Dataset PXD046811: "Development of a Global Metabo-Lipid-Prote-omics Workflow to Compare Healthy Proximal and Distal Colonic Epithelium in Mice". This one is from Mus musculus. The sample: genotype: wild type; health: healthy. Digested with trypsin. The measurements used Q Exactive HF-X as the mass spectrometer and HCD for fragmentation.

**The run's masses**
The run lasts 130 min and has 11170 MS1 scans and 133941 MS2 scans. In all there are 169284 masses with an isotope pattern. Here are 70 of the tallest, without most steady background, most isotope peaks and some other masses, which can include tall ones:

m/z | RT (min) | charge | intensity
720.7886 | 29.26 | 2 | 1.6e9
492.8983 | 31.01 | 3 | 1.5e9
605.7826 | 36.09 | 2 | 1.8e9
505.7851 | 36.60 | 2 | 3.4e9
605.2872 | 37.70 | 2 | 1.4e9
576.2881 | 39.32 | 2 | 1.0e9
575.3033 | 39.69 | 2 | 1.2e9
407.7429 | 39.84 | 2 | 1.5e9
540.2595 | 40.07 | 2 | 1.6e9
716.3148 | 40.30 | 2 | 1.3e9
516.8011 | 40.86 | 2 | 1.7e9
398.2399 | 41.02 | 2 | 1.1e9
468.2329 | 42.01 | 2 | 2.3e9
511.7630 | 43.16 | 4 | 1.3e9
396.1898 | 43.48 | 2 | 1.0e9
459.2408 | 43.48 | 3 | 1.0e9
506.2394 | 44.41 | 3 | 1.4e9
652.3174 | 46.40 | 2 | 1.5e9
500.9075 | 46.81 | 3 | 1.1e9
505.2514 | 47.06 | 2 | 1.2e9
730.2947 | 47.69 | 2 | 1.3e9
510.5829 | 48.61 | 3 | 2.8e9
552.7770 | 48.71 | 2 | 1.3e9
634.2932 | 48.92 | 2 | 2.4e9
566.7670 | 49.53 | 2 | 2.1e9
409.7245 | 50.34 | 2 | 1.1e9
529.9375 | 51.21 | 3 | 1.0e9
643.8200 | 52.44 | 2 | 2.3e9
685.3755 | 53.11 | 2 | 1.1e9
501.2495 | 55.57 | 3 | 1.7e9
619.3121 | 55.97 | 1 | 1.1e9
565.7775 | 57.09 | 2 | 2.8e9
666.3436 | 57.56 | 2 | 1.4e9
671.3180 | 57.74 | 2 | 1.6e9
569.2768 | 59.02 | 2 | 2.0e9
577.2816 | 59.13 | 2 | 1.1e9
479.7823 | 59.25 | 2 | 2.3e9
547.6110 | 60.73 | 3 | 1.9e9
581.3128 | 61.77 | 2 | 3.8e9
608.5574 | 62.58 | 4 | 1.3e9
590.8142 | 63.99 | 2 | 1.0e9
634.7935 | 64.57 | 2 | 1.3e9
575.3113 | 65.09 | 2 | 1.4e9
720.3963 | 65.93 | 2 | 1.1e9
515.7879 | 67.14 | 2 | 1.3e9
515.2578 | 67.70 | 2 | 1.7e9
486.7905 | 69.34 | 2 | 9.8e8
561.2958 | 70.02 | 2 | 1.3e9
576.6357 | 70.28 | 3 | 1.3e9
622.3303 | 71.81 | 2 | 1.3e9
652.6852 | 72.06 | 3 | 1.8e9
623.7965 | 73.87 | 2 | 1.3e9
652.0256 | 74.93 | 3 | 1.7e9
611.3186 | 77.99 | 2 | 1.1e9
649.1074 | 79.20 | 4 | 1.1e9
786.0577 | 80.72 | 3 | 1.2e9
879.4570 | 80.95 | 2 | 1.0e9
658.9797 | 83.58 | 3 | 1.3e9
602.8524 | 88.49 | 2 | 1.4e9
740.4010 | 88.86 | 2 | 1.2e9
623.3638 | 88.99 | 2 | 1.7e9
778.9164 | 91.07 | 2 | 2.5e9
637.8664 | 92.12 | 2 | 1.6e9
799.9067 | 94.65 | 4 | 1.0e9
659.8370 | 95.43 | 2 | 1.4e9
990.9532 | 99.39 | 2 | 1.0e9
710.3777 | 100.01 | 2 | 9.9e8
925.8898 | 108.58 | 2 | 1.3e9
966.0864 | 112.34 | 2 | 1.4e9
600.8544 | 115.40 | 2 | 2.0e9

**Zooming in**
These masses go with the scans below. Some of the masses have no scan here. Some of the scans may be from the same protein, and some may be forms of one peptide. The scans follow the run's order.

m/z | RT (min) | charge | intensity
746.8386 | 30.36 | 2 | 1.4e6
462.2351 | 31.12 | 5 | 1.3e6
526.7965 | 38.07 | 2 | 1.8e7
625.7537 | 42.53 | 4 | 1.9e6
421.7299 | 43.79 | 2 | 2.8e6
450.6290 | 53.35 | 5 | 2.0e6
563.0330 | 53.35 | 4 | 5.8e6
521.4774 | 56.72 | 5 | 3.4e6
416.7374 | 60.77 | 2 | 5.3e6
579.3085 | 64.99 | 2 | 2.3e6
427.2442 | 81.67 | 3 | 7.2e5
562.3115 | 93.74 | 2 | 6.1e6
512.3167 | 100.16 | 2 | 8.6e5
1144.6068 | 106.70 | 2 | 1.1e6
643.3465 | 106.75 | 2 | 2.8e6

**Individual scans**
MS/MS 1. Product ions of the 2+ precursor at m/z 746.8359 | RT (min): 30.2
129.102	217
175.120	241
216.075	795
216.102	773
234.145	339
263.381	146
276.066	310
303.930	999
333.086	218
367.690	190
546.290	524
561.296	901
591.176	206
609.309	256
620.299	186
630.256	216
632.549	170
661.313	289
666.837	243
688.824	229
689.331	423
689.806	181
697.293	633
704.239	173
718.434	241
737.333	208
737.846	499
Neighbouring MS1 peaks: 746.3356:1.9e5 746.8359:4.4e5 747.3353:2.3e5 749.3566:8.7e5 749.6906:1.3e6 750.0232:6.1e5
Interpreted peaks: 129.10 = y1-18 | 234.15 = y2 | 276.07 = b2 | 333.09 = b3 | 546.29 = y6 | 591.18 = b5 | 609.31 = y12^2 | 630.26 = b12^2 | 661.31 = y7 | 689.33 = y13^2
Top candidate: DC(cam)GEELKN(deam)GPSASK - confident, 99%
Protein: Tenascin XB (Tnxb, A0A5F8MPH8)

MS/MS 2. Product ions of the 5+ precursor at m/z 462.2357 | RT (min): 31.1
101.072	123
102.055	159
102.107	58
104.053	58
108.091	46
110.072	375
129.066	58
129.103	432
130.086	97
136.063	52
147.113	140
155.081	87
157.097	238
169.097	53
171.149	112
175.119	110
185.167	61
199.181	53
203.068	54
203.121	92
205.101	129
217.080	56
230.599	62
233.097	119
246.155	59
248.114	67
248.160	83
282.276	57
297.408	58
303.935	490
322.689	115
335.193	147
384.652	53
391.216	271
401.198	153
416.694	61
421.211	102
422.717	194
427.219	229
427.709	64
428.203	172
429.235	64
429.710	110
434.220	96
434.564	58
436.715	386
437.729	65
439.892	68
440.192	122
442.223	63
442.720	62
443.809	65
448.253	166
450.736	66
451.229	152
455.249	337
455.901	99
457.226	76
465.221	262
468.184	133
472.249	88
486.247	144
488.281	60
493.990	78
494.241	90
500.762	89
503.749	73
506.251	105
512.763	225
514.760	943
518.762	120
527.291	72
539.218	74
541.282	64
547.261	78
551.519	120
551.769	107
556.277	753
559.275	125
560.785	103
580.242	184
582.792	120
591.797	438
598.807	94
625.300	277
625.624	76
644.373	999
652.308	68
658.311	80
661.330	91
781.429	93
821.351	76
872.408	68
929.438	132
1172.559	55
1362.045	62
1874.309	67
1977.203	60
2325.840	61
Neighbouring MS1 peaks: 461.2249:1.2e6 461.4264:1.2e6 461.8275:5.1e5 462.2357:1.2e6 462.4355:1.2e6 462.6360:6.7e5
Interpreted peaks: 101.07 = immonium Q | 102.06 = immonium E | 110.07 = immonium H | 129.07 = internal GA | 129.10 = internal VG-28 | 155.08 = internal GP | 157.10 = internal VG | 169.10 = internal PA | 175.12 = y1 | 203.07 = internal DS | 217.08 = internal SE | 246.16 = y2 | 322.69 = y6^2 | 391.22 = y7^2 | 401.20 = b7^2 | 427.22 = y13^3 | 427.71 = b8-18^2 | 428.20 = b8-17^2 | 436.72 = b8^2 | 448.25 = y4 | 455.25 = y9^2 | 486.25 = b9^2 | 506.25 = b10-17^2 | 512.76 = y10^2 | 514.76 = b10^2 | 556.28 = y11^2 | 582.79 = y12-18^2 | 591.80 = y12^2 | 598.81 = b12^2 | 644.37 = y6 | 781.43 = y7
Top candidate: KRDSEQGAVGPASDGAHPVTTAR - confident, 99%
Protein: Tenascin XB (Tnxb, A0A5F8MPH8)

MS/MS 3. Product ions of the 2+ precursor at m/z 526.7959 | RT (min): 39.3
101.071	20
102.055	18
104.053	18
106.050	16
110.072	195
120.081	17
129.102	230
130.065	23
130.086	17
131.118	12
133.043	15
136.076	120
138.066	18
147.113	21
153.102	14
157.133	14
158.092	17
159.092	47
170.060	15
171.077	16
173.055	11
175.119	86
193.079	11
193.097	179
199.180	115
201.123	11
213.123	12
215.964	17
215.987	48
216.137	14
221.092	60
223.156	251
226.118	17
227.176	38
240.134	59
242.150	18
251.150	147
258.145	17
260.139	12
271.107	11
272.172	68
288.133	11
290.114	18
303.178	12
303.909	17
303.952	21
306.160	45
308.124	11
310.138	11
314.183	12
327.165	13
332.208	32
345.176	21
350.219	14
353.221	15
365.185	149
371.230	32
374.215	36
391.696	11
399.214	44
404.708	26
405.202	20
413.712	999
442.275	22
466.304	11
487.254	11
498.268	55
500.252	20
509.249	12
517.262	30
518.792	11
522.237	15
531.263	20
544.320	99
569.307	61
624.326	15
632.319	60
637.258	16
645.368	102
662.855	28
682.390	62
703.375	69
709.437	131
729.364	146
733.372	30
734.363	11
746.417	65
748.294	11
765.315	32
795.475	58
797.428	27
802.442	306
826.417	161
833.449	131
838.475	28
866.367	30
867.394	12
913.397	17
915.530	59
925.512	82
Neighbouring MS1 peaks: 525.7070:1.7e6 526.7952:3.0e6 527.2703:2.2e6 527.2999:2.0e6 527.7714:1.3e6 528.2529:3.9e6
Interpreted peaks: 101.07 = immonium Q | 102.06 = immonium E | 110.07 = immonium H | 158.09 = y1-17 | 175.12 = y1 | 223.16 = a2 | 240.13 = internal VAS-18 | 251.15 = b2 | 258.15 = internal VAS | 332.21 = b3-18 | 350.22 = b3 | 371.23 = internal IVAS | 703.38 = y6 | 802.44 = y7 | 915.53 = y8
Top candidate: HIVASLQER - possible, 45% or LLPPTQNNR - unlikely, 20%
Protein: Palmitoyltransferase ZDHHC5 (Zdhhc5, Q8VDZ4), if the peptide is right
Probably mixed in: GYSTTGLAQR, charge 2, m/z 527.27; its peaks: 221.09 = b2 | 303.18 = y2 | 308.12 = b3 | 374.22 = y3 | 544.32 = y5 | 645.37 = y6 | 746.42 = y7 | 833.45 = y8

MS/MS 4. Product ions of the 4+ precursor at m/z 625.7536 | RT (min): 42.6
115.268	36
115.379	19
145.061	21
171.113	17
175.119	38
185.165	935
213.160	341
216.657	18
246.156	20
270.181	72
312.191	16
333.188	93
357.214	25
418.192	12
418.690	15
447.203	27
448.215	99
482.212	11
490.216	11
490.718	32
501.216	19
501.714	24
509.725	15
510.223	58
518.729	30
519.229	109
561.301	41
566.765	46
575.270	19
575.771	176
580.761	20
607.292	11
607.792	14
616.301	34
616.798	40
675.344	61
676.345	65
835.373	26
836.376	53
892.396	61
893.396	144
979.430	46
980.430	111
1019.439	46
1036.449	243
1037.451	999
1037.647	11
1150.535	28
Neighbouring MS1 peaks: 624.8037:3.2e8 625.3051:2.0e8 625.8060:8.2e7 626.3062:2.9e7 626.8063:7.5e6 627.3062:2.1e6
Interpreted peaks: 175.12 = y1
Top candidate: GRC(cam)EDGVC(cam)VC(cam)HAGYSGEDC(cam)GVR - possible, 60%
Protein: Tenascin XB (Tnxb, A0A5F8MPH8), if the peptide is right
Probably mixed in: VIGSGC(cam)NLDSAR, charge 2, m/z 624.80; its peaks: 213.16 = b2 | 246.16 = y2 | 270.18 = b3 | 333.19 = y3 | 357.21 = b4 | 448.22 = y4 | 561.30 = y5 | 675.34 = y6 | 835.37 = y7 | 892.40 = y8 | 979.43 = y9 | 1036.45 = y10

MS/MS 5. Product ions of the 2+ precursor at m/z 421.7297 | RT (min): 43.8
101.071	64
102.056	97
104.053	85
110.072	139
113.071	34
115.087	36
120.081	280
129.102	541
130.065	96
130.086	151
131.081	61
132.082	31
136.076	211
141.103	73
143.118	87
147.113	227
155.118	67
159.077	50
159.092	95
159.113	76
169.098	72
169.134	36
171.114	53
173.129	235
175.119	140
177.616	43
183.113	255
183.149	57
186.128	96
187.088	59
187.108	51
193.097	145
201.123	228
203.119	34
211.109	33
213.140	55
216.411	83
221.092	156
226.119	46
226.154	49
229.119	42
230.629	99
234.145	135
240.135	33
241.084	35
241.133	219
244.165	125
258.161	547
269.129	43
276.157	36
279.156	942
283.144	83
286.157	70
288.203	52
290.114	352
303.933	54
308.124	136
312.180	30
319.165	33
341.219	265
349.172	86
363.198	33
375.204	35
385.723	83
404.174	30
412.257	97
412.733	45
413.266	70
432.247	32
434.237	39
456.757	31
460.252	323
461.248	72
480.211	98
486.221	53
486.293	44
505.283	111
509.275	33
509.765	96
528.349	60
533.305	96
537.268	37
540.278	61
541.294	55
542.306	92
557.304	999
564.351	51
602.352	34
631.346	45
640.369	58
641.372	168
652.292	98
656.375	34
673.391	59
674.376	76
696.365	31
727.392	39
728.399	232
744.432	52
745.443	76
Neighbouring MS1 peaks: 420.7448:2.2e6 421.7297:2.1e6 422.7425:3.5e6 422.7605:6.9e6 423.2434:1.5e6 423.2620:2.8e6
Interpreted peaks: 159.09 = immonium W | 175.12 = y1 | 230.63 = y4^2 | 258.16 = a2 | 279.16 = y5^2 | 286.16 = b2 | 363.20 = y3 | 460.25 = y4 | 540.28 = y5-17 | 557.30 = y5 | 656.38 = y6
Top candidate: WVPPTSR - probable, 95%
Protein: Tenascin XB (Tnxb, A0A5F8MPH8)
Probably mixed in: LSVEAPPK, charge 2, m/z 420.74; its peaks: 147.11 = y1 | 201.12 = b2 | 244.17 = y2 | 341.22 = y3 | 412.26 = y4 | 541.29 = y5 | 640.37 = y6

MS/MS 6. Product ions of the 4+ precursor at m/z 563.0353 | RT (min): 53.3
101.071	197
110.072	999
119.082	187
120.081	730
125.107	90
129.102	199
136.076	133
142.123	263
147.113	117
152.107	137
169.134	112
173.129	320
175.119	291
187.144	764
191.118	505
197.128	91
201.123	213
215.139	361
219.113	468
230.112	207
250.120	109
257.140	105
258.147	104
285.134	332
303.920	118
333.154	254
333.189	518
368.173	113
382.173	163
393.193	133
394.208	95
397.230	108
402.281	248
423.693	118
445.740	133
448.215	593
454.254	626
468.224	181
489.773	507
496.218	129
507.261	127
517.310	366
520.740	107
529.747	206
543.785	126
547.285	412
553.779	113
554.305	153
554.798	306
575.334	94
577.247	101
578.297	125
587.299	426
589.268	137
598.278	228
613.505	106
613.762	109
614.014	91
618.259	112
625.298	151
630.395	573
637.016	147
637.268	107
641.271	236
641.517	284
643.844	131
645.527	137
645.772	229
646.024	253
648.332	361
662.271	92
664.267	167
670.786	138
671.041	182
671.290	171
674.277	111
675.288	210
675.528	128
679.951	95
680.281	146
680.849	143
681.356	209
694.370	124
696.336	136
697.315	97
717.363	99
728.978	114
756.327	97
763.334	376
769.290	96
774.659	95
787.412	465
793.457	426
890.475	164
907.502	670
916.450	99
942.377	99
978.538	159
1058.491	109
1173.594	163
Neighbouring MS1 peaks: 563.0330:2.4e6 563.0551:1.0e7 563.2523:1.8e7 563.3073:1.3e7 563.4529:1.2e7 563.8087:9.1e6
Interpreted peaks: 101.07 = immonium Q | 110.07 = immonium H | 129.10 = y1-18 | 136.08 = immonium Y | 147.11 = y1 | 169.13 = a2 | 197.13 = b2 | 382.17 = b7^2 | 394.21 = y6^2 | 543.79 = y9^2 | 575.33 = y4 | 578.30 = y10-18^2 | 587.30 = y10^2 | 643.84 = y11^2 | 694.37 = y12^2 | 717.36 = y19^3 | 763.33 = b7 | 787.41 = y6 | 916.45 = y7 | 1173.59 = y10
Top candidate: VPGHEDQVTISGLEPDHKYK - confident, 99%
Protein: Tenascin XB (Tnxb, A0A5F8MPH8)
Probably mixed in: FANYIDKVR, charge 2, m/z 563.31; its peaks: 175.12 = y1 | 219.11 = b2 | 402.28 = y3 | 496.22 = b4 | 517.31 = y4 | 630.40 = y5 | 793.46 = y6 | 907.50 = y7 | 978.54 = y8

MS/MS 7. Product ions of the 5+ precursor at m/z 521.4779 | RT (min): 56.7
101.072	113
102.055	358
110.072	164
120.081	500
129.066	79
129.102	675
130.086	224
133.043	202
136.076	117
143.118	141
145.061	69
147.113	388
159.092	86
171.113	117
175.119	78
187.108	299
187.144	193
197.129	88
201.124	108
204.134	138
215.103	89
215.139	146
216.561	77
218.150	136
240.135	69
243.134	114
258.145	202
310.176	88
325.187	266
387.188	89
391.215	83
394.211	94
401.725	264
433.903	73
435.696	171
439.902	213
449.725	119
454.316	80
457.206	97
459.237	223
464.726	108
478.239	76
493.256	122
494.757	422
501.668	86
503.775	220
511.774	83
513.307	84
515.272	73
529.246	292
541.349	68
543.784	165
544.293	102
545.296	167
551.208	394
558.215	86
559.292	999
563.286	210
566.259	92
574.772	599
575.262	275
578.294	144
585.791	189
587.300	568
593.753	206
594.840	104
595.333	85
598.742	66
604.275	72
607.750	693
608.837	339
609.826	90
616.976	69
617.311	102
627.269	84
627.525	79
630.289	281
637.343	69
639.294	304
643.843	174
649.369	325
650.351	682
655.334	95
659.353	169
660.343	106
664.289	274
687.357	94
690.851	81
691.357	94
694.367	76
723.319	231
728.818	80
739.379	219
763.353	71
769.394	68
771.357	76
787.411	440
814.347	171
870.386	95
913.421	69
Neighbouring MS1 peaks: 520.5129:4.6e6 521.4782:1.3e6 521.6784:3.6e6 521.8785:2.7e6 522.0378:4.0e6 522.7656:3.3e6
Relative to scan 6, this peptide measures about 354.24 Da heavier. Shared peaks include scan 6's y1, y6, y6^2, y9^2, y10^2, y11^2 and y12^2. Moved by the same mass, divided by the ion's charge: that scan's b7^2 to 559.29 (b10^2 here).
Interpreted peaks: 101.07 = immonium Q | 102.06 = immonium E | 110.07 = immonium H | 129.10 = y1-18 | 130.09 = y1-17 | 136.08 = immonium Y | 147.11 = y1 | 240.14 = internal ISG-18 | 258.15 = internal ISG | 310.18 = y2 | 387.19 = internal SGLE | 394.21 = y6^2 | 439.90 = b12^3 | 449.73 = y7-18^2 | 454.32 = b4 | 478.24 = internal PDHK | 501.67 = y22^5 | 515.27 = y8^2 | 543.78 = y9^2 | 559.29 = b10^2 | 578.29 = y10-18^2 | 587.30 = y10^2 | 643.84 = y11^2 | 650.35 = b12-18^2 | 659.35 = b12^2 | 694.37 = y12^2 | 769.39 = y6-18 | 787.41 = y6
Top candidate: VVRVPGHEDQVTISGLEPDHKYK - probable, 90%
Protein: Tenascin XB (Tnxb, A0A5F8MPH8)

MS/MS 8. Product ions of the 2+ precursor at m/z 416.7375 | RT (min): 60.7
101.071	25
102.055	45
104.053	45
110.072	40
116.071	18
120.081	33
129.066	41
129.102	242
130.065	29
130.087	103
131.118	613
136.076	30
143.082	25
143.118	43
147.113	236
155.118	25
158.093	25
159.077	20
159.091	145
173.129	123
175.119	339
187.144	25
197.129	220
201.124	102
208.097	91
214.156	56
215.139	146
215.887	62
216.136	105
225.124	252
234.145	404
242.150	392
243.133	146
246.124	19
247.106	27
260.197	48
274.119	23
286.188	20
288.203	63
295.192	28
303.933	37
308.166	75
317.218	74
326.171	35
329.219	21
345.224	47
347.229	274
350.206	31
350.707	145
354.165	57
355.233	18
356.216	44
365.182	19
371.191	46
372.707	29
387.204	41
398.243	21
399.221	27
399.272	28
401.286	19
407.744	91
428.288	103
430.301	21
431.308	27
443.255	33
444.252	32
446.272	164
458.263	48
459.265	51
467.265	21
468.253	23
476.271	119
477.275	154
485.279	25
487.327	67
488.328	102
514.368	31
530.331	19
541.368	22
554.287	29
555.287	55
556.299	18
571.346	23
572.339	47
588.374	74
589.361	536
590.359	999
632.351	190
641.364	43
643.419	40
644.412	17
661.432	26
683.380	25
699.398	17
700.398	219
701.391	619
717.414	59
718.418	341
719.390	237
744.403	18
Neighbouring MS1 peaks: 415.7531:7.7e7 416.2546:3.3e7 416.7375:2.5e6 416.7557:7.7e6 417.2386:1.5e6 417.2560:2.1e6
Interpreted peaks: 158.09 = y1-17 | 159.09 = immonium W | 173.13 = a2 | 175.12 = y1 | 201.12 = b2 | 308.17 = y5-17^2 | 345.22 = y3 | 387.20 = b3 | 446.27 = y4 | 632.35 = y5 | 719.39 = y6
Top candidate: LSWTVAR - probable, 90%
Protein: Tenascin XB (Tnxb, A0A5F8MPH8)

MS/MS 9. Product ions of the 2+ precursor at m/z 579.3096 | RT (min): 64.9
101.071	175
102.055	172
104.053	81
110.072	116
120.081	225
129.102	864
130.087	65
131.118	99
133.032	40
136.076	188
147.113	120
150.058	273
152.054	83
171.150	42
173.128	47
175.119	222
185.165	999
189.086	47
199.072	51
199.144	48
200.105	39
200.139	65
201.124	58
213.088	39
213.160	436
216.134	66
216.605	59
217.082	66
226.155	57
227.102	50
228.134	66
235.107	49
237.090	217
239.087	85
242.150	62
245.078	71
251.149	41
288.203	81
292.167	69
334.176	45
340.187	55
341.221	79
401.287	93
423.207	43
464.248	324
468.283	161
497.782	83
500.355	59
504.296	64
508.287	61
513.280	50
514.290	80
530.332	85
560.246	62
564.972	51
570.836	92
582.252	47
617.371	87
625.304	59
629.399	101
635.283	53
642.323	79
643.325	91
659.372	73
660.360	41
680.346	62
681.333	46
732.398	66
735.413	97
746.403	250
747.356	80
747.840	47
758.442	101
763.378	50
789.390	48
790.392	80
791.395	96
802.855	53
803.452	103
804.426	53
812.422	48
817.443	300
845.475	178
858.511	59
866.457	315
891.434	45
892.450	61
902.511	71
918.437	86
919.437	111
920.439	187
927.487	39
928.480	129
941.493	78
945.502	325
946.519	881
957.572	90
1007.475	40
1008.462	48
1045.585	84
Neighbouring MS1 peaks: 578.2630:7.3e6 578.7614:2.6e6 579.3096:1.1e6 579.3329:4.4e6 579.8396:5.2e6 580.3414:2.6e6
Interpreted peaks: 104.05 = immonium M | 136.08 = immonium Y | 175.12 = y1 | 288.20 = y2 | 292.17 = b2 | 423.21 = b3 | 497.78 = y8^2 | 508.29 = y4 | 735.41 = y6 | 866.46 = y7
Top candidate: YKMNLYGLR - probable, 90%
Protein: Tenascin XB (Tnxb, A0A5F8MPH8)
Probably mixed in: IVTSEEVIIR, charge 2, m/z 579.84; its peaks: 213.16 = b2 | 401.29 = y3 | 500.36 = y4 | 629.40 = y5 | 758.44 = y6 | 845.48 = y7 | 946.52 = y8 | 1045.59 = y9

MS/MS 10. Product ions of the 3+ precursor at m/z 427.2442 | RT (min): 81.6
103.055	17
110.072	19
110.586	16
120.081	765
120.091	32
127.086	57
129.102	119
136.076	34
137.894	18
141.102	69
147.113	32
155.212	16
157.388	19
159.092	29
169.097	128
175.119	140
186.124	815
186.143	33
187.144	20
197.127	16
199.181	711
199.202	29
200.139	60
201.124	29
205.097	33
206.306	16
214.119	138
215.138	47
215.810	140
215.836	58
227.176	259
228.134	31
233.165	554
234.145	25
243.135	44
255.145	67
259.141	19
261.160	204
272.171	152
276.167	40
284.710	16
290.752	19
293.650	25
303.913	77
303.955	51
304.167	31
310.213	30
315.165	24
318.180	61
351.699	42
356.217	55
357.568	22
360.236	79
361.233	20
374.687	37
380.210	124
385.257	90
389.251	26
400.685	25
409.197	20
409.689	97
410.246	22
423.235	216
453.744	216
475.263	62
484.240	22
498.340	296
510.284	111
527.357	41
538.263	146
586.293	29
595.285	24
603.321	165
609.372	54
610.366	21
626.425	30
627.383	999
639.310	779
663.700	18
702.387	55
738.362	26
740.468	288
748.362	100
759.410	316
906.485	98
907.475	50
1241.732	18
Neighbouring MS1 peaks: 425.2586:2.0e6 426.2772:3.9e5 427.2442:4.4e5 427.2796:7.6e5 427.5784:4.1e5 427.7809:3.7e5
Interpreted peaks: 120.08 = immonium F | 175.12 = y1 | 233.17 = a2 | 261.16 = b2 | 293.65 = y5-17^2 | 304.17 = internal FGV | 318.18 = internal LFG | 351.70 = y6^2 | 360.24 = y3 | 380.21 = y7^2 | 453.74 = y8^2 | 475.26 = y4 | 510.28 = y9^2 | 586.29 = y5-17 | 603.32 = y5 | 702.39 = y6 | 759.41 = y7 | 906.49 = y8
Top candidate: FLLFGVQDGKR - confident, 99%
Protein: Tenascin XB (Tnxb, A0A5F8MPH8)

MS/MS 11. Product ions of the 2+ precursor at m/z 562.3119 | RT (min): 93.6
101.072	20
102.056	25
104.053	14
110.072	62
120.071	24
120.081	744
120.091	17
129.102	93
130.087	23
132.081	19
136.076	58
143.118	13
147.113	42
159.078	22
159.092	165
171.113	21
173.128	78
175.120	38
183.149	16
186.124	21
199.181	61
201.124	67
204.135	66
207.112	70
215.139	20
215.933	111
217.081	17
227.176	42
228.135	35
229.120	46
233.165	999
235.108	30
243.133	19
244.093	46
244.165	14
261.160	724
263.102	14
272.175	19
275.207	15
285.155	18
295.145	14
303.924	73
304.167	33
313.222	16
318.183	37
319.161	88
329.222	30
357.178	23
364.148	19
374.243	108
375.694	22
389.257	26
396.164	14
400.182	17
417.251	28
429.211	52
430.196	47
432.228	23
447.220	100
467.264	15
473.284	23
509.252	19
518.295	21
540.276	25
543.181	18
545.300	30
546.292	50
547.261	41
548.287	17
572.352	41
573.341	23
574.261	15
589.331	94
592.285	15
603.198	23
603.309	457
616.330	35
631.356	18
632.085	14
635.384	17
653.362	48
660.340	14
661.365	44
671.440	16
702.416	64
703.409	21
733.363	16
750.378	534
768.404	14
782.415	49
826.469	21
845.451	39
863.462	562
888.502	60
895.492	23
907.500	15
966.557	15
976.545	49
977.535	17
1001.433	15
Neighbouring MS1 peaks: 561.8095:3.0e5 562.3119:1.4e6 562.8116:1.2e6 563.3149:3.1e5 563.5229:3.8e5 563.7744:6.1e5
Relative to scan 10, this peptide measures about 156.10 Da lighter. Recurring here: that scan's b2. Shifted by that mass: scan 10's y3 to 204.14 (y2 here), y4 to 319.16 (y3 here), y5 to 447.22 (y4 here), y6 to 546.29 (y5 here), y7 to 603.31 (y6 here).
Interpreted peaks: 101.07 = immonium Q | 120.08 = immonium F | 129.10 = y1-18 | 130.09 = y1-17 | 147.11 = y1 | 186.12 = y2-18 | 199.18 = internal LL-28 | 204.14 = y2 | 227.18 = internal LL | 228.14 = internal VQ | 233.17 = a2 | 244.09 = internal QD | 261.16 = b2 | 285.16 = internal GVQ | 304.17 = internal FGV | 318.18 = internal LFG | 319.16 = y3 | 374.24 = b3 | 375.69 = y7^2 | 400.18 = internal GVQD | 417.25 = internal LFGV | 429.21 = y4-18 | 430.20 = y4-17 | 432.23 = internal FGVQ | 447.22 = y4 | 546.29 = y5 | 603.31 = y6 | 750.38 = y7 | 845.45 = y8-18 | 863.46 = y8 | 976.55 = y9
Top candidate: FLLFGVQDGK - confident, 99%
Protein: Tenascin XB (Tnxb, A0A5F8MPH8)

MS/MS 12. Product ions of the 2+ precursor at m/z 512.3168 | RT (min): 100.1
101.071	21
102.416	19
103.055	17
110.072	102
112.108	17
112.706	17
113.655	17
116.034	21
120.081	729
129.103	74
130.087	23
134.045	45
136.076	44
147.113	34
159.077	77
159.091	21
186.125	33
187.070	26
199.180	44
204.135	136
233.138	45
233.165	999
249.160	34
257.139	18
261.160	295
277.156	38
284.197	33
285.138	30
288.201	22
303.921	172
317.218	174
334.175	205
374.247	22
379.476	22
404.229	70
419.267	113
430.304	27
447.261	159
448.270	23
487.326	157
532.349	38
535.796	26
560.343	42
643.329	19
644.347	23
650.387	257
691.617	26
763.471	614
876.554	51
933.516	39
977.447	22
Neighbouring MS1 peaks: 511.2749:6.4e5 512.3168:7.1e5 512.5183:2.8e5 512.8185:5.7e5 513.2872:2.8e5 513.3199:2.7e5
Interpreted peaks: 120.08 = immonium F | 129.10 = y1-18 | 130.09 = y1-17 | 136.08 = immonium Y | 147.11 = y1 | 186.13 = y2-18 | 204.14 = y2 | 233.17 = a2 | 249.16 = internal LY-28 | 261.16 = b2 | 277.16 = internal LY | 284.20 = internal GLI | 317.22 = y3 | 334.18 = internal LYG | 374.25 = b3 | 430.30 = y4 | 447.26 = internal ILYG | 487.33 = y5 | 650.39 = y6 | 763.47 = y7 | 876.55 = y8
Top candidate: FILYGLIGK - confident, 99%
Protein: Tenascin XB (Tnxb, A0A5F8MPH8)

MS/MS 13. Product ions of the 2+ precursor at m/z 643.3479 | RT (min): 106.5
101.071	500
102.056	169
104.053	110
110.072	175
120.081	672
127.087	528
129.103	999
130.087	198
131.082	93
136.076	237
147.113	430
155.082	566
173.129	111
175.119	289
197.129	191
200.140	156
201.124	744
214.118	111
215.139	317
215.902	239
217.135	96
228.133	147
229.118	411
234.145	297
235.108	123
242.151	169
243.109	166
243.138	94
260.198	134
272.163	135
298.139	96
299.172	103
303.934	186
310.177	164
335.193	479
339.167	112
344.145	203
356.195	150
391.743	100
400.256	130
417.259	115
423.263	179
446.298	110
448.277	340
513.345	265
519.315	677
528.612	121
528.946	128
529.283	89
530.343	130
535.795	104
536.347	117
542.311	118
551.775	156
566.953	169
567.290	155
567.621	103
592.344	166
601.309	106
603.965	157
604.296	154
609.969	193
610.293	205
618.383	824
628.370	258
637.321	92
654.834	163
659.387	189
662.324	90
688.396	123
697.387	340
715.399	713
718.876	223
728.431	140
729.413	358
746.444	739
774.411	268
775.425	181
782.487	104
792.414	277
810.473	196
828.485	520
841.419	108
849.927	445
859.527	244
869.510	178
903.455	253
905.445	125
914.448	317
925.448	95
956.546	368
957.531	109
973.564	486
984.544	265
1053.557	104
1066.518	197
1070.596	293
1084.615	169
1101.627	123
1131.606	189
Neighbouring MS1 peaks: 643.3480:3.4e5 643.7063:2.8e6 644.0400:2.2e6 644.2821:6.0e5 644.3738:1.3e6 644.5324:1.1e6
Interpreted peaks: 120.08 = immonium F | 127.09 = a2 | 129.10 = y1-18 | 130.09 = y1-17 | 136.08 = immonium Y | 147.11 = y1 | 155.08 = b2 | 310.18 = y2 | 391.74 = y6^2 | 423.26 = y3 | 519.32 = y4-17 | 536.35 = y4 | 618.38 = y5-17 | 782.49 = y6 | 869.51 = y7 | 984.54 = y8 | 1131.61 = y9
Top candidate: GPFDSFVILYK - confident, 99%
Protein: Tenascin XB (Tnxb, A0A5F8MPH8)
Probably mixed in: KSALLDSIQNLQVALTSK, charge 3, m/z 643.71; its peaks: 234.15 = y2 | 335.19 = y3 | 400.26 = b4 | 448.28 = y4 | 513.35 = b5 | 628.37 = b6 | 715.40 = b7 | 746.44 = y7 | 828.49 = b8 | 859.53 = y8 | 956.55 = b9 | 973.56 = y9 | 1101.63 = y10

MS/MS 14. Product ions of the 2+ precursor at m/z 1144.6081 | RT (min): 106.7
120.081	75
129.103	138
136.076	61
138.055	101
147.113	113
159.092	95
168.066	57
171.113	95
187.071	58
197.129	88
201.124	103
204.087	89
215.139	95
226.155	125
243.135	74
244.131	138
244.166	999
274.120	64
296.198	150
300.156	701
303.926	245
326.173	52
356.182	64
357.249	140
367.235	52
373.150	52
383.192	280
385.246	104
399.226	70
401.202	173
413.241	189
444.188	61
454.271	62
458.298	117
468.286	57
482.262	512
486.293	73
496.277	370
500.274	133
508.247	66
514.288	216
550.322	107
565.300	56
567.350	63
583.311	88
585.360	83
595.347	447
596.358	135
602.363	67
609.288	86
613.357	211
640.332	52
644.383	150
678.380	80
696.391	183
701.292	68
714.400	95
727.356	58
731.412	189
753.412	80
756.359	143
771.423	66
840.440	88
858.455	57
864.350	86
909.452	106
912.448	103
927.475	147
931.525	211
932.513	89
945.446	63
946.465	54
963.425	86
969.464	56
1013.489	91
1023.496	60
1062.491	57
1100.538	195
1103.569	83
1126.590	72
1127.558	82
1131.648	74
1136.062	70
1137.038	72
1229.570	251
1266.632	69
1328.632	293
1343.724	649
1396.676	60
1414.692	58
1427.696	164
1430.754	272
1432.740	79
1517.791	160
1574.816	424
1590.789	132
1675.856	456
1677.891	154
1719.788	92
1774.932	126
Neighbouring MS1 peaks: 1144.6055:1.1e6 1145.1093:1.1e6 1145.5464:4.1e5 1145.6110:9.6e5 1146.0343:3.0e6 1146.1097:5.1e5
Interpreted peaks: 129.10 = y1-18 | 147.11 = y1 | 159.09 = immonium W | 171.11 = b2 | 187.07 = internal GE | 197.13 = internal LT-18 | 201.12 = internal TV | 215.14 = internal LT | 226.16 = y2-18 | 243.14 = internal EL | 244.17 = y2 | 274.12 = internal SW | 300.16 = b3 | 357.25 = y3 | 385.25 = a4 | 401.20 = internal GELT | 413.24 = b4 | 458.30 = y4 | 486.29 = a5 | 496.28 = b5-18 | 514.29 = b5 | 585.36 = a6 | 595.35 = b6-18 | 613.36 = b6 | 644.38 = y5 | 696.39 = b7-18 | 714.40 = b7 | 731.41 = y6 | 753.41 = b8-18 | 771.42 = b8 | 840.44 = b9-18 | 858.46 = b9 | 927.48 = b10-18 | 931.53 = y8 | 1131.65 = y10 | 1343.72 = y12 | 1430.75 = y13 | 1517.79 = y14 | 1574.82 = y15 | 1675.86 = y16 | 1774.93 = y17
Top candidate: LGELTVTGSSPDSLSLSWTIPK - confident, 99%
Protein: Tenascin XB (Tnxb, A0A5F8MPH8)

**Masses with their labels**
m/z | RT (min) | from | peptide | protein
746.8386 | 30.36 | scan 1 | DC(cam)GEELKN(deam)GPSASK | Tnxb
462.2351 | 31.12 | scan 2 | KRDSEQGAVGPASDGAHPVTTAR | Tnxb
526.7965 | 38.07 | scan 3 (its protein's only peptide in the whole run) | HIVASLQER (only a guess) | Zdhhc5, if the peptide is right (rests on one peptide)
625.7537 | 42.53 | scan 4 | GRC(cam)EDGVC(cam)VC(cam)HAGYSGEDC(cam)GVR (uncertain) | Tnxb, if the peptide is right
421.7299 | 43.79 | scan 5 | WVPPTSR | Tnxb
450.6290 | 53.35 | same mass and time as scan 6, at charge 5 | VPGHEDQVTISGLEPDHKYK | Tnxb
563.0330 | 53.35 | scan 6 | VPGHEDQVTISGLEPDHKYK | Tnxb
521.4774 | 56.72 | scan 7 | VVRVPGHEDQVTISGLEPDHKYK | Tnxb
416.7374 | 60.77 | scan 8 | LSWTVAR | Tnxb
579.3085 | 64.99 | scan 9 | YKMNLYGLR | Tnxb
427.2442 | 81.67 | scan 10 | FLLFGVQDGKR | Tnxb
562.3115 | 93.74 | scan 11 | FLLFGVQDGK | Tnxb
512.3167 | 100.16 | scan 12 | FILYGLIGK | Tnxb
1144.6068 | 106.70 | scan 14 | LGELTVTGSSPDSLSLSWTIPK | Tnxb
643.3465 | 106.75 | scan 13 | GPFDSFVILYK | Tnxb

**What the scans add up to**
- Scans 1, 2, 5, 6, 7, 8, 9, 10, 11, 12, 13 and 14: 12 peptides of Tenascin XB (Tnxb, A0A5F8MPH8). These scans cover residues 1040-1062, 1356-1364, 1502-1519, 1548-1556, 1638-1660, 1966-1976, 2633-2654, 3888-3894 and 4141-4154 of its 4356 residues. Scan 4 may belong here too.